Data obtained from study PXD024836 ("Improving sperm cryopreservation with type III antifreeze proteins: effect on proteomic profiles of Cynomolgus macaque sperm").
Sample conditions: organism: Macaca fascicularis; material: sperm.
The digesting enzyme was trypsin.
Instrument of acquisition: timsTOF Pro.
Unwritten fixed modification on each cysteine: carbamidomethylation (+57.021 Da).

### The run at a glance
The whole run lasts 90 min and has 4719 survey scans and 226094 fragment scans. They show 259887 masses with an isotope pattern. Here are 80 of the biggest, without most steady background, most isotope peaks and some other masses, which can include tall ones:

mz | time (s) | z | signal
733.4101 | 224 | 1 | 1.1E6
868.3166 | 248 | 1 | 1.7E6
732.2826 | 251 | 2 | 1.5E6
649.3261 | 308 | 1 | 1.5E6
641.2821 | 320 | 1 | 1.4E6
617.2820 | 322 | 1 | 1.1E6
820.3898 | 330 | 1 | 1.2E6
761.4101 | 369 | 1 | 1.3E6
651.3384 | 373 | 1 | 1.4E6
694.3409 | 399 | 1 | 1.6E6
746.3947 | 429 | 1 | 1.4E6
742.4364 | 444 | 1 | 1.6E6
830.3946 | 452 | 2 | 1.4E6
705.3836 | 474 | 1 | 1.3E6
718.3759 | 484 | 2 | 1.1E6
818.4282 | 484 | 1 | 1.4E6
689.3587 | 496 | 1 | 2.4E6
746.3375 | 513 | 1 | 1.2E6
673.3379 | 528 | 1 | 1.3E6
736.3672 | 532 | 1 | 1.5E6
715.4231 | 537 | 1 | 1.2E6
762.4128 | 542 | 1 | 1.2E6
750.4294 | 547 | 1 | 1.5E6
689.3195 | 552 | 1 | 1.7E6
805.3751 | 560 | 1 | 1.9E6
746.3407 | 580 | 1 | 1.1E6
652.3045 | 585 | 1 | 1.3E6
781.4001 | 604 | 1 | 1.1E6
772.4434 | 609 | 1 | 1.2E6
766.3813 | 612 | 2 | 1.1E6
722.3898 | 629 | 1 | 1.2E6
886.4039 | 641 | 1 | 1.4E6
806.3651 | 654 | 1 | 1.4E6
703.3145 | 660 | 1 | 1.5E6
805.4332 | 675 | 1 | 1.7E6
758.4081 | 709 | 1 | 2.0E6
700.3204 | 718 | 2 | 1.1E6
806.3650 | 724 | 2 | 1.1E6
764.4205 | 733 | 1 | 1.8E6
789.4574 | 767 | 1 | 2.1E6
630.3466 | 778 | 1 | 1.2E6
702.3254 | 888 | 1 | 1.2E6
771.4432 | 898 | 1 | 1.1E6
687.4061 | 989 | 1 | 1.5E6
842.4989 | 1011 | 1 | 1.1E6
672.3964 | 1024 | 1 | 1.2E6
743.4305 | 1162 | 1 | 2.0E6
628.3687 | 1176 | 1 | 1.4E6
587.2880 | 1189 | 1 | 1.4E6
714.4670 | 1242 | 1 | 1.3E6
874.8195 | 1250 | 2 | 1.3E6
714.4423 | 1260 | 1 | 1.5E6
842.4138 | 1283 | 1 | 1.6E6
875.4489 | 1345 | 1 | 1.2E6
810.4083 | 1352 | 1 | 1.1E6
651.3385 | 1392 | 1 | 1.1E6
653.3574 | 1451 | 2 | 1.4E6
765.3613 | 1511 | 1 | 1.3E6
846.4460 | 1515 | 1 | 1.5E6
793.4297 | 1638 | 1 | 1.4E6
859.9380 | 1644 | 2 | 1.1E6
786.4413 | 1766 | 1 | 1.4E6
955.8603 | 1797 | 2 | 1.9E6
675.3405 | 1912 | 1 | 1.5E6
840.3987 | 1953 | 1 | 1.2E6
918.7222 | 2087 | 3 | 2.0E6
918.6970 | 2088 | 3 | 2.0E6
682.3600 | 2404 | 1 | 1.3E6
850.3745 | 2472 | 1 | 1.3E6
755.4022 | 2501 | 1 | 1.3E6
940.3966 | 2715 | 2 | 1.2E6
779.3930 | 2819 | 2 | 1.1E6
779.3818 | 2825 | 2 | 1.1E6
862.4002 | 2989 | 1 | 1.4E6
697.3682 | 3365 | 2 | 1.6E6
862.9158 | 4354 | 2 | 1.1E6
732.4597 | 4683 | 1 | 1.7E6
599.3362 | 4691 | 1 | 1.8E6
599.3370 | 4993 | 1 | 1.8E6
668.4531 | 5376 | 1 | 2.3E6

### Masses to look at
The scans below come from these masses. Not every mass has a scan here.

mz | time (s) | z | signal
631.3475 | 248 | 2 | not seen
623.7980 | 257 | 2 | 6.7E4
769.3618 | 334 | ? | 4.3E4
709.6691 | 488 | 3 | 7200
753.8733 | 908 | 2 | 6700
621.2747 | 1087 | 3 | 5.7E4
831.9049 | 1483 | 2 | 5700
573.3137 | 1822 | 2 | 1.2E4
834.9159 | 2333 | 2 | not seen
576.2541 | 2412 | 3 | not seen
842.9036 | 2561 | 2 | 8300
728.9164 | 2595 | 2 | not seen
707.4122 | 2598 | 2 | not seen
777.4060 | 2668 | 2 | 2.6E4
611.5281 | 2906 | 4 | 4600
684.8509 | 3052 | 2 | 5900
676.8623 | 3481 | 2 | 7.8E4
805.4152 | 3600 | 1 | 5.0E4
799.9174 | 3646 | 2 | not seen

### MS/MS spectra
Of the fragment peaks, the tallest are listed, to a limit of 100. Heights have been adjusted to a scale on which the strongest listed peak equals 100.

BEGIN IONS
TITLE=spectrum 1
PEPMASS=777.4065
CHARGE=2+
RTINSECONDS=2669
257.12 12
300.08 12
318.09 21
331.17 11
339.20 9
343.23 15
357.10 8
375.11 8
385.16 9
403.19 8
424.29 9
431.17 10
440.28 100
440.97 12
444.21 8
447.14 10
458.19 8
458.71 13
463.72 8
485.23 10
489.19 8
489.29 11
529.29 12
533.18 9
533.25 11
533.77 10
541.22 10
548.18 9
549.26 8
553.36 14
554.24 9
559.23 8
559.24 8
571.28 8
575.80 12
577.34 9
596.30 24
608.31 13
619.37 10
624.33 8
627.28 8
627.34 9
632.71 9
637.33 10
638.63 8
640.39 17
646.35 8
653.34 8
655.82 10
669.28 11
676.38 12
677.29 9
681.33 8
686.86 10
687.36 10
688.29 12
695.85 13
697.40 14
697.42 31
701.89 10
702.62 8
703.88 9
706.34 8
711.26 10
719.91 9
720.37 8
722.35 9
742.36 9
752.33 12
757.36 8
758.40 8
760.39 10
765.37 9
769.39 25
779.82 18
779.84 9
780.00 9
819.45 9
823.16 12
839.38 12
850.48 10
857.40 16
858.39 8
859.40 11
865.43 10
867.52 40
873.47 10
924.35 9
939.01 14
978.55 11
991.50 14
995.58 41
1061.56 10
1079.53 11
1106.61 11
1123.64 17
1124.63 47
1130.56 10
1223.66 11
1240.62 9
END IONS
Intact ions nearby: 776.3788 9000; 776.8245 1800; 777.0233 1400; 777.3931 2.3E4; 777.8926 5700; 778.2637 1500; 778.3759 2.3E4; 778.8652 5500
Sequence: DSDLGAQGLGSLPPVK, 0.99
Fragment matches:
int(GAQ)	257.12
b3-H2O	300.08
b3	318.09
y3	343.23
b4	431.17
y4	440.28
y10-H2O++	489.29
b6-H2O	541.22
y5	553.36
b6	559.23
y6	640.39
b7-H2O	669.28
y14++	676.38
y7	697.42
y15++	719.91
b9-H2O	839.38
b9	857.40
y9	867.52
y10-NH3	978.55
y10	995.58
y12-NH3	1106.61
y12	1123.64

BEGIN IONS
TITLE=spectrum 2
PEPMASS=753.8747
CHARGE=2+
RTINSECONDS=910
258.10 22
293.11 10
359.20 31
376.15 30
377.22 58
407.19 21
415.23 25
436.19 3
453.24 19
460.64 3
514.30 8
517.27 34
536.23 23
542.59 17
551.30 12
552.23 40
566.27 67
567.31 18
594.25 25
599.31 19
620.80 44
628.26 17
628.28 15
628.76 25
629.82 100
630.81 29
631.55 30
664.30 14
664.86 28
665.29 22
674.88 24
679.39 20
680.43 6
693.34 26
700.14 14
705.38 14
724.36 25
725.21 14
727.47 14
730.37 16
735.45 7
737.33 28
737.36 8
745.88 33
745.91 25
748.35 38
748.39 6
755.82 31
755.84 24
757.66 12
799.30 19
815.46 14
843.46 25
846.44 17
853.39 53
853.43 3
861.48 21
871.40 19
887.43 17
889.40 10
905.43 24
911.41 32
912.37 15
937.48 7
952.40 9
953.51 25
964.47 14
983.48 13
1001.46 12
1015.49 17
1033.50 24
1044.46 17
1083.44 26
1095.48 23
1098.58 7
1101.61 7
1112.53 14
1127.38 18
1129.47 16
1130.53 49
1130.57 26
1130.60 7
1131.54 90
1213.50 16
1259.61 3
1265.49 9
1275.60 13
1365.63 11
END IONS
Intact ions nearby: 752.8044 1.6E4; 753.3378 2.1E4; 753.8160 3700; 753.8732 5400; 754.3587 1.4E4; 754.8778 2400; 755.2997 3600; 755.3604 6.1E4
Sequence: FTKPQQLQEEMK, 0.99
Fragment matches:
b3	377.22
y3	407.19
y4	536.23
y10++	629.82
y5	664.30
b6	730.37
b7	843.46
y7-H2O	887.43
y7	905.43
b8-H2O	953.51
y8-H2O	1015.49
y8	1033.50
y9-H2O	1112.53
y9	1130.57

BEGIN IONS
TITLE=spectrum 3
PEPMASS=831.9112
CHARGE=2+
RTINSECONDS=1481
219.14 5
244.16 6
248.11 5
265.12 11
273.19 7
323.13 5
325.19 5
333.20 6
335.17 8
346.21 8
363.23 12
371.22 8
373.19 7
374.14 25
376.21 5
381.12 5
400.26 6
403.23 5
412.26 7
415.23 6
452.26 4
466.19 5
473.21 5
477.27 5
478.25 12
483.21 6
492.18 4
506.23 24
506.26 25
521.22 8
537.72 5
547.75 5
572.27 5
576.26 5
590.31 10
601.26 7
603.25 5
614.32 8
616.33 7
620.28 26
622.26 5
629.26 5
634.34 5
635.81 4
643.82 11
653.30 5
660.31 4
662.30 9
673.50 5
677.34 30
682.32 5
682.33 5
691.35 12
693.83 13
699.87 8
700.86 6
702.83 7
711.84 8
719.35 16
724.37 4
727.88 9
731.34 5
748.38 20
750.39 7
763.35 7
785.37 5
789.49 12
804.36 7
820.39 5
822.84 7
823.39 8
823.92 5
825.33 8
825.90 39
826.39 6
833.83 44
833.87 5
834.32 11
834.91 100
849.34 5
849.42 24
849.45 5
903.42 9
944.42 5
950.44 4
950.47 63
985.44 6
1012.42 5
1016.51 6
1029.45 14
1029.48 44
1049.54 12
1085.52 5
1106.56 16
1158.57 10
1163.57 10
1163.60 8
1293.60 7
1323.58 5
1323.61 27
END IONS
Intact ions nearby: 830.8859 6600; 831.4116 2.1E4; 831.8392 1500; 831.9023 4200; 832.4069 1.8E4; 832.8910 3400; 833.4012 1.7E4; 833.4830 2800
Sequence: YTLQKPTCGYLYR, 0.35 / none of these, 0.65
Fragment matches:
b2	265.12
y8-H2O++	506.23
b4	506.26
b5-H2O	616.33
y11-NH3++	691.35
y11++	699.87
y12++	750.39
prec-NH3++	823.39
y8	1029.48

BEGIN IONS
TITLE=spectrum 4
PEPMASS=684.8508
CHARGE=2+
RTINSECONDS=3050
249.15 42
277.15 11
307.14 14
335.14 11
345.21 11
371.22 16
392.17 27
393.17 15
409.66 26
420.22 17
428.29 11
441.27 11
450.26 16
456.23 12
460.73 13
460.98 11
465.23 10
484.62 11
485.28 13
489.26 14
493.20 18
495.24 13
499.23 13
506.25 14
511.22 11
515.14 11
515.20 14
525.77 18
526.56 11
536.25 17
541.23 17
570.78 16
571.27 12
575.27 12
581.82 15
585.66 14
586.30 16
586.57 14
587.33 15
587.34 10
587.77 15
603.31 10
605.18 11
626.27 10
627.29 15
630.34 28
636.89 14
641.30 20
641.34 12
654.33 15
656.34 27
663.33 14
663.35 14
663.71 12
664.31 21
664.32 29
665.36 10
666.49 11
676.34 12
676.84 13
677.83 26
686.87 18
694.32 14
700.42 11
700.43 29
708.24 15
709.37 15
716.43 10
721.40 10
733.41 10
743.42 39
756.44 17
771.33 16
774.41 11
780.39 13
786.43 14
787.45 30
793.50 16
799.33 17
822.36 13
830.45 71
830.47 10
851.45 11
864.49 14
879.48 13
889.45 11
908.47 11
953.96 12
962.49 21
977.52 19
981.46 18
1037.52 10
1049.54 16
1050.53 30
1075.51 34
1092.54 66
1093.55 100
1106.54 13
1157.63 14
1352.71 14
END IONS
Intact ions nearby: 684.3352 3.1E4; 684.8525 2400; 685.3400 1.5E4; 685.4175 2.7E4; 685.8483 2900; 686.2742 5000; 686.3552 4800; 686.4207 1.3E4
Sequence: YLDFSLFK[+43.0058]HR, 0.85 / none of these, 0.15
Fragment matches:
a2	249.15
b2	277.15
b3	392.17
y7++	489.26
y9++	603.31
b5	626.27
y4	630.34
y5	743.42
y6	830.45
y7	977.52
y8-NH3	1075.51
y8	1092.54

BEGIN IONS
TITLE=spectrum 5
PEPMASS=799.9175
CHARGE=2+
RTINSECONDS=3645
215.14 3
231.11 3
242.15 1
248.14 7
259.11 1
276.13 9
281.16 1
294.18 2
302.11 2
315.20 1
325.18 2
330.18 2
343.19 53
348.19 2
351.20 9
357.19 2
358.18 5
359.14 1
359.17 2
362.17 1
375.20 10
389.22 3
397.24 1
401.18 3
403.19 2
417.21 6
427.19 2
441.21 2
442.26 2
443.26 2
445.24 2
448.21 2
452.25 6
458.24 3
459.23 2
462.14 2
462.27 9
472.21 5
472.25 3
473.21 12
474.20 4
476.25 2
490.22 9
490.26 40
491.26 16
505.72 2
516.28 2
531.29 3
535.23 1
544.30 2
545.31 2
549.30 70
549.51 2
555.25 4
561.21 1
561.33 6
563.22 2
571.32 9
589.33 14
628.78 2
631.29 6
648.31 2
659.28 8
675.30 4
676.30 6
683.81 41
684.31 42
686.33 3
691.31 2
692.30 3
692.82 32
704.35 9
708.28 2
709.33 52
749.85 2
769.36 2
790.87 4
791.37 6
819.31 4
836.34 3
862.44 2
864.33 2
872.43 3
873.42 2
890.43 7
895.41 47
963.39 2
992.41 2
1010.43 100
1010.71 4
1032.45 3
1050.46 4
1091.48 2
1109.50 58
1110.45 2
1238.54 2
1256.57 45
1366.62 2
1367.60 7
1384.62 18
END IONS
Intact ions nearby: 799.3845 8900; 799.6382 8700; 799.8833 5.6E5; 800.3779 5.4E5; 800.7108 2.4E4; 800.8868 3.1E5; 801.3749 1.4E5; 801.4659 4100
Sequence: unassigned

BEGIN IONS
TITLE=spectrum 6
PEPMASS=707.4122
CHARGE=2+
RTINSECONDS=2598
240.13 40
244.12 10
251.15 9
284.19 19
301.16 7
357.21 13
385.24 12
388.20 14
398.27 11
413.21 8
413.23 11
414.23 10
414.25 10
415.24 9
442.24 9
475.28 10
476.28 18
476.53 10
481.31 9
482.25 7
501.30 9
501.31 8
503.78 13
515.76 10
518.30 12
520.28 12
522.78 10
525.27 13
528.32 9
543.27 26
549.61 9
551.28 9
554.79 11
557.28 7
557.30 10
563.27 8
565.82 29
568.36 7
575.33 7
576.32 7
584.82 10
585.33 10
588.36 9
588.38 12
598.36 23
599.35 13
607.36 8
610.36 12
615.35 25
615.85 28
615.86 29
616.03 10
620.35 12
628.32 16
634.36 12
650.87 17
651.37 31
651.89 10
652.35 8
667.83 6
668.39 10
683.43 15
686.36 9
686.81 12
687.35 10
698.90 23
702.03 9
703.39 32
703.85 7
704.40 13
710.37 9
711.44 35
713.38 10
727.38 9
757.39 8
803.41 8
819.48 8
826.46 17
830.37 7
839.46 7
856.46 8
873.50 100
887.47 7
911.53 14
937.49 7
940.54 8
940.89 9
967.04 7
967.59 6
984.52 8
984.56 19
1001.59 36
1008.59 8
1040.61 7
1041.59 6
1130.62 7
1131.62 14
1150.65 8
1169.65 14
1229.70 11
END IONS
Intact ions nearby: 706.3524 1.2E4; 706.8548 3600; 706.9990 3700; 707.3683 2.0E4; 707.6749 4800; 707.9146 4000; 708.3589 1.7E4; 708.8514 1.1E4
Sequence: LAVEKGIDLTQVK, 0.99
Fragment matches:
b3	284.19
y3-NH3	357.21
b4	413.23
y4	475.28
y9++	501.30
y10-NH3++	557.30
y10++	565.82
b11-NH3++	576.32
b11++	584.82
y5	588.38
b6	598.36
y11++	615.35
y11++ M+1	615.85
b12++	634.36
y12++	650.87
y6-NH3	686.36
prec-NH3++	698.90
y6	703.39
b7	711.44
b8	826.46
y8-NH3	856.46
y8	873.50
y9-NH3	984.56
y9	1001.59
b10	1040.61
y10	1130.62
b11-H2O	1150.65
y11	1229.70

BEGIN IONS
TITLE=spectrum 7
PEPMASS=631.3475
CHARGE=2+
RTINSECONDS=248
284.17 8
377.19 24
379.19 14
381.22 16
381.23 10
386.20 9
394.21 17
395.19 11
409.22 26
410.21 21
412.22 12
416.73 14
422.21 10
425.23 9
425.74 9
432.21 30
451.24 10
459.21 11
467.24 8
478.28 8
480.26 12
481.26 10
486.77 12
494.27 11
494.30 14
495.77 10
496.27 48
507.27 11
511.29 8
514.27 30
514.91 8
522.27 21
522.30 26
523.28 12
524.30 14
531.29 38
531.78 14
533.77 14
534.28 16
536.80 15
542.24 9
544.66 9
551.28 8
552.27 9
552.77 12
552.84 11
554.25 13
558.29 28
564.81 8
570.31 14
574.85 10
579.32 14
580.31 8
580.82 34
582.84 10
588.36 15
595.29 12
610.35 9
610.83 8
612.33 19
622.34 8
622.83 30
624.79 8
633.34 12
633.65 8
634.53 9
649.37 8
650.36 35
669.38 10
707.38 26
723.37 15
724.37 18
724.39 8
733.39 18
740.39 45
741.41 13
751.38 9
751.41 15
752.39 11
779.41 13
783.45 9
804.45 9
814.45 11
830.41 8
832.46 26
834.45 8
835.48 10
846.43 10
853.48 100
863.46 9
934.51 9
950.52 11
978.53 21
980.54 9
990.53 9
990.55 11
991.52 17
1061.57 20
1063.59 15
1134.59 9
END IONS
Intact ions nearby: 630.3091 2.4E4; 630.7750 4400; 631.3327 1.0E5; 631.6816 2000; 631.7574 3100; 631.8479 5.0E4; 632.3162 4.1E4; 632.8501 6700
Sequence: TVAHLQTVQHK, 0.99
Fragment matches:
y2	284.17
a4	381.22
b4	409.22
y3	412.22
b8-H2O++	416.73
b8++	425.74
b9-NH3++	481.26
y8-H2O++	486.77
y4-NH3	494.27
y8++	495.77
y4	511.29
b5	522.30
y9++	531.29
b10++	558.29
y10++	580.82
y5	612.33
prec-H2O++	622.34
prec-NH3++	622.83
b6-NH3	633.34
b6	650.36
y6-NH3	723.37
b7-H2O	733.39
y6	740.39
b7	751.41
b8-H2O	832.46
y7-H2O	835.48
y7	853.48
b9	978.53
y8	990.55
y9	1061.57

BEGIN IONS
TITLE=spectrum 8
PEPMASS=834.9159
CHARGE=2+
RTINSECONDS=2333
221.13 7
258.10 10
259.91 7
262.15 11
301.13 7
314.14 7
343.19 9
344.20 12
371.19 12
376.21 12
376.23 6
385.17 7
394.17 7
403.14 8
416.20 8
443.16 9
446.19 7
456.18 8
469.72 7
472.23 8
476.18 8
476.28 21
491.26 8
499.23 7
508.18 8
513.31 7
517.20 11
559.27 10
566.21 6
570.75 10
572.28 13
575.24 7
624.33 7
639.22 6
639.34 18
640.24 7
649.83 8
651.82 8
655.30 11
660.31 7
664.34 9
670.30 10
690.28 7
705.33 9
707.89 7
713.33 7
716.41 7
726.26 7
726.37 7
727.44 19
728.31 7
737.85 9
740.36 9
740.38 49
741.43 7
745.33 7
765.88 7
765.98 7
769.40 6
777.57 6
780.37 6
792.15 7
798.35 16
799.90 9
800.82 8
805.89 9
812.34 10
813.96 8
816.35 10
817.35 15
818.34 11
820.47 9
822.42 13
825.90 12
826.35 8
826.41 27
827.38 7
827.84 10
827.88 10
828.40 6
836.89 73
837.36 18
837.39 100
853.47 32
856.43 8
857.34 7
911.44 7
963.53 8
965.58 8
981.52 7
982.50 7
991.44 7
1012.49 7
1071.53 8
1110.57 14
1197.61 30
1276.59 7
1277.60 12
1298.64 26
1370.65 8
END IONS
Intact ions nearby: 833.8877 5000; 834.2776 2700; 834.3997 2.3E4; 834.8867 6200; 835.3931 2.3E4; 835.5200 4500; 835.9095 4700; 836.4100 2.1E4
Sequence: AEGITSEQITYTLSR, 0.99
Fragment matches:
b3	258.10
y2	262.15
a4	343.19
b4	371.19
b5	472.23
y4	476.28
y8++	491.26
b6	559.27
y5	639.34
y11++	649.83
b7-H2O	670.30
y13-NH3++	726.37
y6	740.38
b8-H2O	798.35
b8	816.35
prec-H2O++	825.90
prec-NH3++	826.41
y7	853.47
b9-H2O	911.44
y8-H2O	963.53
y8	981.52
b10-H2O	1012.49
y9	1110.57
y10	1197.61
b12-H2O	1276.59
y11	1298.64

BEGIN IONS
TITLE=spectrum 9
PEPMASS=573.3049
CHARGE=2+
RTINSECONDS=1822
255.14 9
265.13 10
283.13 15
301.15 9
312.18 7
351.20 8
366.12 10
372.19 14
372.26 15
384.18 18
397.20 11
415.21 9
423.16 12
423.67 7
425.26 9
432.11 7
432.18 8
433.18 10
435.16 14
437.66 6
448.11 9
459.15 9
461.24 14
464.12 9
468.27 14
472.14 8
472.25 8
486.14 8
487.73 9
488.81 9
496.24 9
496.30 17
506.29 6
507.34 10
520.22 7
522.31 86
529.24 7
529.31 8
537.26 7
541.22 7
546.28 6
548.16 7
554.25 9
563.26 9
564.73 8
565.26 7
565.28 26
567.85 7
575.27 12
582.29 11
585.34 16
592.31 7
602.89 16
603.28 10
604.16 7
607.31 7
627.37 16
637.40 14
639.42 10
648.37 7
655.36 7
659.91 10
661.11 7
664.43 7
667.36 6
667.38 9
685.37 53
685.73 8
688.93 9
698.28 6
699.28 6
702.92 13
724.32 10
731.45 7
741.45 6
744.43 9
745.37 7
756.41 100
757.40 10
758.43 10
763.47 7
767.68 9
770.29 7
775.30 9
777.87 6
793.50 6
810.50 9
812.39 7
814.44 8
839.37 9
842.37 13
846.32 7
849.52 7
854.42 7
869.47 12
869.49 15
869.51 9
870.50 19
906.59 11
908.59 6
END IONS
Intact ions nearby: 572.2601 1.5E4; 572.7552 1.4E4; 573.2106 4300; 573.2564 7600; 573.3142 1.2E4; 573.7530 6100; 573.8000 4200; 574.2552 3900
Sequence: EFIAYPHLR, 0.99
Fragment matches:
b3-H2O	372.19
y3	425.26
b4	461.24
y4	522.31
y5	685.37
y6	756.41
y7	869.49

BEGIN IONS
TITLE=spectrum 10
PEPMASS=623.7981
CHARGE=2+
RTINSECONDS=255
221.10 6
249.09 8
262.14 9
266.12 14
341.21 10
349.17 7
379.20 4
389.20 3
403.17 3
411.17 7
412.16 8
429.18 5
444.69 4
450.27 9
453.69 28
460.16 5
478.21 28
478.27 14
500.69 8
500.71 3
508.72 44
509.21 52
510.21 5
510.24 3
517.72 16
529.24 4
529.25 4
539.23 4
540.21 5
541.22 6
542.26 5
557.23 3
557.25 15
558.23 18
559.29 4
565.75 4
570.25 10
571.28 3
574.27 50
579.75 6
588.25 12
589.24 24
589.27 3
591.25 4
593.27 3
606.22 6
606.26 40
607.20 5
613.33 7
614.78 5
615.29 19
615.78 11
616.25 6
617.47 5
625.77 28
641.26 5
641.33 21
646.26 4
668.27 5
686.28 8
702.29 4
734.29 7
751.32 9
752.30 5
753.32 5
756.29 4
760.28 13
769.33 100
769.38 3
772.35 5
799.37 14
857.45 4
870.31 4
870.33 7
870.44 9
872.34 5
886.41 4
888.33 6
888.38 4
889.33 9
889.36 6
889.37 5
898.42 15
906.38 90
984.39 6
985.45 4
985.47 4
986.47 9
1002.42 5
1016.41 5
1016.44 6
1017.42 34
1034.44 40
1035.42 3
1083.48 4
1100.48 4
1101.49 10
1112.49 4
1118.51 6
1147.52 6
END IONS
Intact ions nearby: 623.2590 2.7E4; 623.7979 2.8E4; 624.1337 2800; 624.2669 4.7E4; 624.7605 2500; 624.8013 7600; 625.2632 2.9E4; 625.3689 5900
Sequence: VLQHYQESDK, 0.99
Fragment matches:
y2	262.14
int(QH)	266.12
b3	341.21
y3	349.17
int(LQH)	379.20
y7-H2O++	444.69
a4	450.27
y7++	453.69
int(QESD)	460.16
y4	478.21
b4	478.27
y8-H2O++	508.72
y8-NH3++	509.21
y8++	517.72
int(LQHY)	542.26
y9-NH3++	565.75
y9++	574.27
y5-H2O	588.25
y5-NH3	589.24
y5	606.26
a5	613.33
prec-NH3++	615.29
b5	641.33
y6-H2O	751.32
y6-NH3	752.30
y6	769.33
a7	870.44
y7-H2O	888.38
y7-NH3	889.36
b7	898.42
y7	906.38
b8	985.47
y8-H2O	1016.44
y8-NH3	1017.42
y8	1034.44
b9	1100.48
y9	1147.52

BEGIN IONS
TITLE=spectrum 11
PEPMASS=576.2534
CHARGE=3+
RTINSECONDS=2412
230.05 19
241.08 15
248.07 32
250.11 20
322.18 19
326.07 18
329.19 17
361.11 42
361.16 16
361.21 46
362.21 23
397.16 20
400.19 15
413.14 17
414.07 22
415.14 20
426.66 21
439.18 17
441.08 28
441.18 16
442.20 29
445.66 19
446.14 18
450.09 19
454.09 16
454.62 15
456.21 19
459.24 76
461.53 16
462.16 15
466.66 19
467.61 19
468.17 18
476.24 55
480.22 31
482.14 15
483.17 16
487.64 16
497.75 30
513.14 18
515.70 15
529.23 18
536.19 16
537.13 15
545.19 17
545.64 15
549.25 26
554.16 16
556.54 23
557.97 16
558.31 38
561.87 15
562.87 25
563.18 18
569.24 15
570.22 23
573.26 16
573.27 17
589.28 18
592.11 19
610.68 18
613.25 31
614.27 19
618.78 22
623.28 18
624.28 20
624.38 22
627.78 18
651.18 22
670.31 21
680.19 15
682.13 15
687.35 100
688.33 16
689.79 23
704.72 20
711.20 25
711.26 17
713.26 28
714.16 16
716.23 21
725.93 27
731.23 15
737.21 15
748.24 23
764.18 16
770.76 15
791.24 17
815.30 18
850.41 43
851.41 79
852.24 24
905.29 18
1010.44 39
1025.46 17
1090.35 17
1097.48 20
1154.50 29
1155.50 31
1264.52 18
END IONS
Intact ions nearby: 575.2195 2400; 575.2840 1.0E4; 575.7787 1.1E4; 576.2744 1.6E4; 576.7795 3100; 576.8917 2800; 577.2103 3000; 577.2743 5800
Sequence: LDMNVGSCYEVHFR, 0.99
Fragment matches:
y2	322.18
y3	459.24
y8++	549.25
y4	558.31
y9-NH3++	569.24
b5	573.27
b6-NH3	613.25
y10-NH3++	618.78
y5	687.35
y6	850.41
y7	1010.44
y8	1097.48
y9	1154.50
y9 M+1	1155.50

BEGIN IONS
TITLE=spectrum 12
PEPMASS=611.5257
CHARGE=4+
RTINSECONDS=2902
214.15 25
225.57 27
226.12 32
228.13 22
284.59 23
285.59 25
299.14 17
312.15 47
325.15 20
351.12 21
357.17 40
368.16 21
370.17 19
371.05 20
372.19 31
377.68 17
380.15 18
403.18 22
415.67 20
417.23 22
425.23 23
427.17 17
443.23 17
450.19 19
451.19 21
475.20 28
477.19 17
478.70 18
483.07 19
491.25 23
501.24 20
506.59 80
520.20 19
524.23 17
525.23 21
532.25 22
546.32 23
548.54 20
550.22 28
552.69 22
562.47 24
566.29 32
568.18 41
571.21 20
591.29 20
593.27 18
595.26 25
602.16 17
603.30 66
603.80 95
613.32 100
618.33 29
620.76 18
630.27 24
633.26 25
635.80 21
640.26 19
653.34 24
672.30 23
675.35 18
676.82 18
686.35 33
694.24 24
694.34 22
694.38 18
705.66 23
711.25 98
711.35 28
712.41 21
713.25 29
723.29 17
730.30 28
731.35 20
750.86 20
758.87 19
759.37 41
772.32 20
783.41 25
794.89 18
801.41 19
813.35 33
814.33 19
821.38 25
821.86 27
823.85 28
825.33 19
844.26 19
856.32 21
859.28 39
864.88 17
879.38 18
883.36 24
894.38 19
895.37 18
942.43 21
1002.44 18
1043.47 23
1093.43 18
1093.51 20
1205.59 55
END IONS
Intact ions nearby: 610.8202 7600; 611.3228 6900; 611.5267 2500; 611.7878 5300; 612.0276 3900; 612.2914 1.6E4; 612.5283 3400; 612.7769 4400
Sequence: unidentified

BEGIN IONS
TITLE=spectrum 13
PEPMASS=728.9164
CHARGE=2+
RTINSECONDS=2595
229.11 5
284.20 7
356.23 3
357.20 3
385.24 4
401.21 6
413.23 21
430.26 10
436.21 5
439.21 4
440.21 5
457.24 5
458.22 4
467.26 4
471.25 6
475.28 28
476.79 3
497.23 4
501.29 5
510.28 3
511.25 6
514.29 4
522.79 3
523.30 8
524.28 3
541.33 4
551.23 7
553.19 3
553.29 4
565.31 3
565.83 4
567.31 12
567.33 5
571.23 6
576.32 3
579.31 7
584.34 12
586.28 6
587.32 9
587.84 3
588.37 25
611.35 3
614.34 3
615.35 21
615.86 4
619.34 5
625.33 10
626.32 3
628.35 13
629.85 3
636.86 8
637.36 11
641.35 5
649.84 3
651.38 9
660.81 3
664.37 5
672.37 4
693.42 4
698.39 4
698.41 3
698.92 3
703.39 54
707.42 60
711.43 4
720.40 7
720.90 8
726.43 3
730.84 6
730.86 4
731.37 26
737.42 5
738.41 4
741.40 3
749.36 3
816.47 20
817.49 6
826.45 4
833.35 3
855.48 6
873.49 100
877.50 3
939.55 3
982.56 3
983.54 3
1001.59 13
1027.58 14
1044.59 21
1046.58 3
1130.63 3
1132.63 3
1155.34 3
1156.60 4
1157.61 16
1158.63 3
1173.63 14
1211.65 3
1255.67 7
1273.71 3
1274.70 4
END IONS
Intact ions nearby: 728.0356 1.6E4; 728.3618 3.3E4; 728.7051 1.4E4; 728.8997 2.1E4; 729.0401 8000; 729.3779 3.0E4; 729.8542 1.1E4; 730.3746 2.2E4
Compared with scan 6, this peptide measures about 43.01 Da heavier. The peaks in common include that scan's b3, b4, y4, y5, y6 and y8. Shifted by that mass, divided by the ion's charge: that scan's b6 to 641.35, y9 to 1044.59, y9++ to 522.79, y10 to 1173.63, y10++ to 587.32.
Sequence: LAVEK[+43.0058]GIDLTQVK, 0.90
Fragment matches:
int(VE)	229.11
b3	284.20
a4	385.24
b4	413.23
int(DLTQ)	458.22
int(AVEK[+43.0058])	471.25
y4	475.28
y9-NH3++	514.29
y9++	522.79
b5-NH3	567.31
b5	584.34
y10++	587.32
y5	588.37
y11-NH3++	628.35
y11++	636.86
y11++ M+1	637.36
b6	641.35
y12++	672.37
y6	703.39
prec-NH3++	720.40
prec-NH3++ M+1	720.90
y7	816.47
y8-H2O	855.48
y8	873.49
b9	982.56
y9-NH3	1027.58
y9	1044.59
y10-NH3	1156.60
y10	1173.63
b11	1211.65
y11-NH3	1255.67

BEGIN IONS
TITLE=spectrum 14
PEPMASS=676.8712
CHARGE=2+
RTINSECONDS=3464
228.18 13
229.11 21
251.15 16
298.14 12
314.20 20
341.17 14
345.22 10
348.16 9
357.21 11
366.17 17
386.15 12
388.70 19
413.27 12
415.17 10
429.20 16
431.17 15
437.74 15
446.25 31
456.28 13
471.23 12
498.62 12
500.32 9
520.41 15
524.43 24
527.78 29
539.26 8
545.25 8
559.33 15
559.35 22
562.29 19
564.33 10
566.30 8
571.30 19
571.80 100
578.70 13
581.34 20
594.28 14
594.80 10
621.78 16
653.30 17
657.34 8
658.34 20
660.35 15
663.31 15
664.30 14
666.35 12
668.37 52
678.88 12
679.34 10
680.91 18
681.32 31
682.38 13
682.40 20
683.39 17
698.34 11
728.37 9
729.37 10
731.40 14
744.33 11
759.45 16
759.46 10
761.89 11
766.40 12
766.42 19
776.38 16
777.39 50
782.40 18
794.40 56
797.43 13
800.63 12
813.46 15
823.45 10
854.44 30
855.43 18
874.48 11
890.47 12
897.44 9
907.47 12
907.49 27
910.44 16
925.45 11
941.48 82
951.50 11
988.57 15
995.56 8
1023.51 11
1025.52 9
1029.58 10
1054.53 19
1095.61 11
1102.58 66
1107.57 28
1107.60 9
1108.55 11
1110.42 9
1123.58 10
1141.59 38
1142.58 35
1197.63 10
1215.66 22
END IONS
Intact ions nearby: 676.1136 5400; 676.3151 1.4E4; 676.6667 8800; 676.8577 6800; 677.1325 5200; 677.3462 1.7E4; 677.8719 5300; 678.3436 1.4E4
Sequence: HLDLDSIIAEVK, 0.99
Fragment matches:
b2	251.15
b6++	341.17
b3-H2O	348.16
y3-H2O	357.21
b3	366.17
b7-H2O++	388.70
y8++	437.74
y4	446.25
y5	559.35
b5	594.28
b11-H2O++	594.80
b6-H2O	663.31
prec-NH3++	668.37
b6	681.32
y7	759.46
a7	766.40
b7-H2O	776.38
b7	794.40
y8	874.48
b8	907.49
y10	1102.58
b10	1107.57
y11	1215.66

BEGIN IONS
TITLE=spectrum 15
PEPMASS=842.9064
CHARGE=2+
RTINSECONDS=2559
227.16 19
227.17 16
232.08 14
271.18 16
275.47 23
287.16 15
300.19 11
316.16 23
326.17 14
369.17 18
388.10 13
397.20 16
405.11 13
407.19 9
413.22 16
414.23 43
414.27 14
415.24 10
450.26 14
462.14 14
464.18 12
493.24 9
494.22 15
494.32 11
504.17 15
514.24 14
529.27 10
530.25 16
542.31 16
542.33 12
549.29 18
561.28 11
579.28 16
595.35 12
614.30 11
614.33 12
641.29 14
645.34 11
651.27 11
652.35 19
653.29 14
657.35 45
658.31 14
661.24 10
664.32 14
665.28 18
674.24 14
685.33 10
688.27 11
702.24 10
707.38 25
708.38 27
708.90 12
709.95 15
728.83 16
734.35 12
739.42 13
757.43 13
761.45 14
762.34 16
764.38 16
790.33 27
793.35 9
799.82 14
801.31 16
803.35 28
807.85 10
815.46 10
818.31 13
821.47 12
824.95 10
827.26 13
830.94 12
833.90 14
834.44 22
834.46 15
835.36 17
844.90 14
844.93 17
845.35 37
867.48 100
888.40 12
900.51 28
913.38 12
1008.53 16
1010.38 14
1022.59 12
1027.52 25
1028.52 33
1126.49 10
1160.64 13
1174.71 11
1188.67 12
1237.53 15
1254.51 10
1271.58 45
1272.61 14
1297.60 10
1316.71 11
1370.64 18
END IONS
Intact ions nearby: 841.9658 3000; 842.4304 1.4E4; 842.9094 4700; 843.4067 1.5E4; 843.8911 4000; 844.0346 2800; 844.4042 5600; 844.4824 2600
Sequence: NSLVDECPLDQGLPK, 0.99
Fragment matches:
a3	287.16
int(SLV)	300.19
b4-NH3	397.20
b4	414.23
y4	414.27
int(VDEC)	504.17
b5	529.27
y5	542.33
b6-NH3	641.29
y6	657.35
b6	658.31
b7-NH3	801.31
prec-H2O++	833.90
y8	867.48
y9	1027.52
b10-NH3	1126.49
b11-NH3	1254.51
b11	1271.58
y12	1370.64

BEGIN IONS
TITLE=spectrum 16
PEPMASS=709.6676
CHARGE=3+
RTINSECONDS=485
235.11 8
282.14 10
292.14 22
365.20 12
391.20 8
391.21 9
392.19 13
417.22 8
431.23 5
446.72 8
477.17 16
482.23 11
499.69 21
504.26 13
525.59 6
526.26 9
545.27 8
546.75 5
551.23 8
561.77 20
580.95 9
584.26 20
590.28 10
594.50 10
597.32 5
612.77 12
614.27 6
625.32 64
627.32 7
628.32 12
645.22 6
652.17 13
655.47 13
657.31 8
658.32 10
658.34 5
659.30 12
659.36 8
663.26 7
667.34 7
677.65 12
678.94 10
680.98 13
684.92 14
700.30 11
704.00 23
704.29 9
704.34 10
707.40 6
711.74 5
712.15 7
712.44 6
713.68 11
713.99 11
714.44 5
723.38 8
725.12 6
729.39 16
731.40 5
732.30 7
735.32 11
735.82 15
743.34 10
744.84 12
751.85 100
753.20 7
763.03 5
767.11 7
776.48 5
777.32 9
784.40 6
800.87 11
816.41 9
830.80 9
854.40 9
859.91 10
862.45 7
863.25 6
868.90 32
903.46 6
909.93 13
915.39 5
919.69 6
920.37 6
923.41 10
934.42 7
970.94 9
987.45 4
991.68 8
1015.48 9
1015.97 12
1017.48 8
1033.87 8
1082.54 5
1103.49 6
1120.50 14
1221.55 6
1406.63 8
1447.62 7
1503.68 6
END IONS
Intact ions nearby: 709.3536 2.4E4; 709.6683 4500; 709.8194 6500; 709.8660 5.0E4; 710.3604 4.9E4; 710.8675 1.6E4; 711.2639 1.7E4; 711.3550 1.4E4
Sequence: PGHVPHPPSTCGSSALQNQR, 0.99
Fragment matches:
b3	292.14
y6++	365.20
b4	391.21
y3	417.22
b10++	504.26
y4	545.27
b11++	584.26
a6	597.32
b12++	612.77
b6	625.32
y18+++	658.32
y5	658.34
prec-NH3+++	704.00
b7-H2O	704.34
y6	729.39
b15++	735.32
b15++ M+1	735.82
y14-NH3++	743.34
y14++	751.85
y7	816.41
y16-H2O++	859.91
y16++	868.90
y8	903.46
y17-NH3++	909.93
y19++	1015.48
y10-NH3	1103.49
y10	1120.50
y11	1221.55

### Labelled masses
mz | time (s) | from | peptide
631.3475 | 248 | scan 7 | TVAHLQTVQHK
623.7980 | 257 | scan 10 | VLQHYQESDK
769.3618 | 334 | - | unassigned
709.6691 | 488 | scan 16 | PGHVPHPPSTCGSSALQNQR
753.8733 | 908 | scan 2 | FTKPQQLQEEMK
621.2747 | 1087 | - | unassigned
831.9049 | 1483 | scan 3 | YTLQKPTCGYLYR (only a guess)
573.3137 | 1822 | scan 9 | EFIAYPHLR
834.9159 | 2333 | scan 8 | AEGITSEQITYTLSR
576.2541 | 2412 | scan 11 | LDMNVGSCYEVHFR
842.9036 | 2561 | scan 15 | NSLVDECPLDQGLPK
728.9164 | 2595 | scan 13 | LAVEK[+43.0058]GIDLTQVK
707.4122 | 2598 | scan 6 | LAVEKGIDLTQVK
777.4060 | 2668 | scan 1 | DSDLGAQGLGSLPPVK
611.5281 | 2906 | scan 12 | unassigned
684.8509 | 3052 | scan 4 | YLDFSLFK[+43.0058]HR
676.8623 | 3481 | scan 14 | HLDLDSIIAEVK
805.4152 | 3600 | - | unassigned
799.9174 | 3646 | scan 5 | unassigned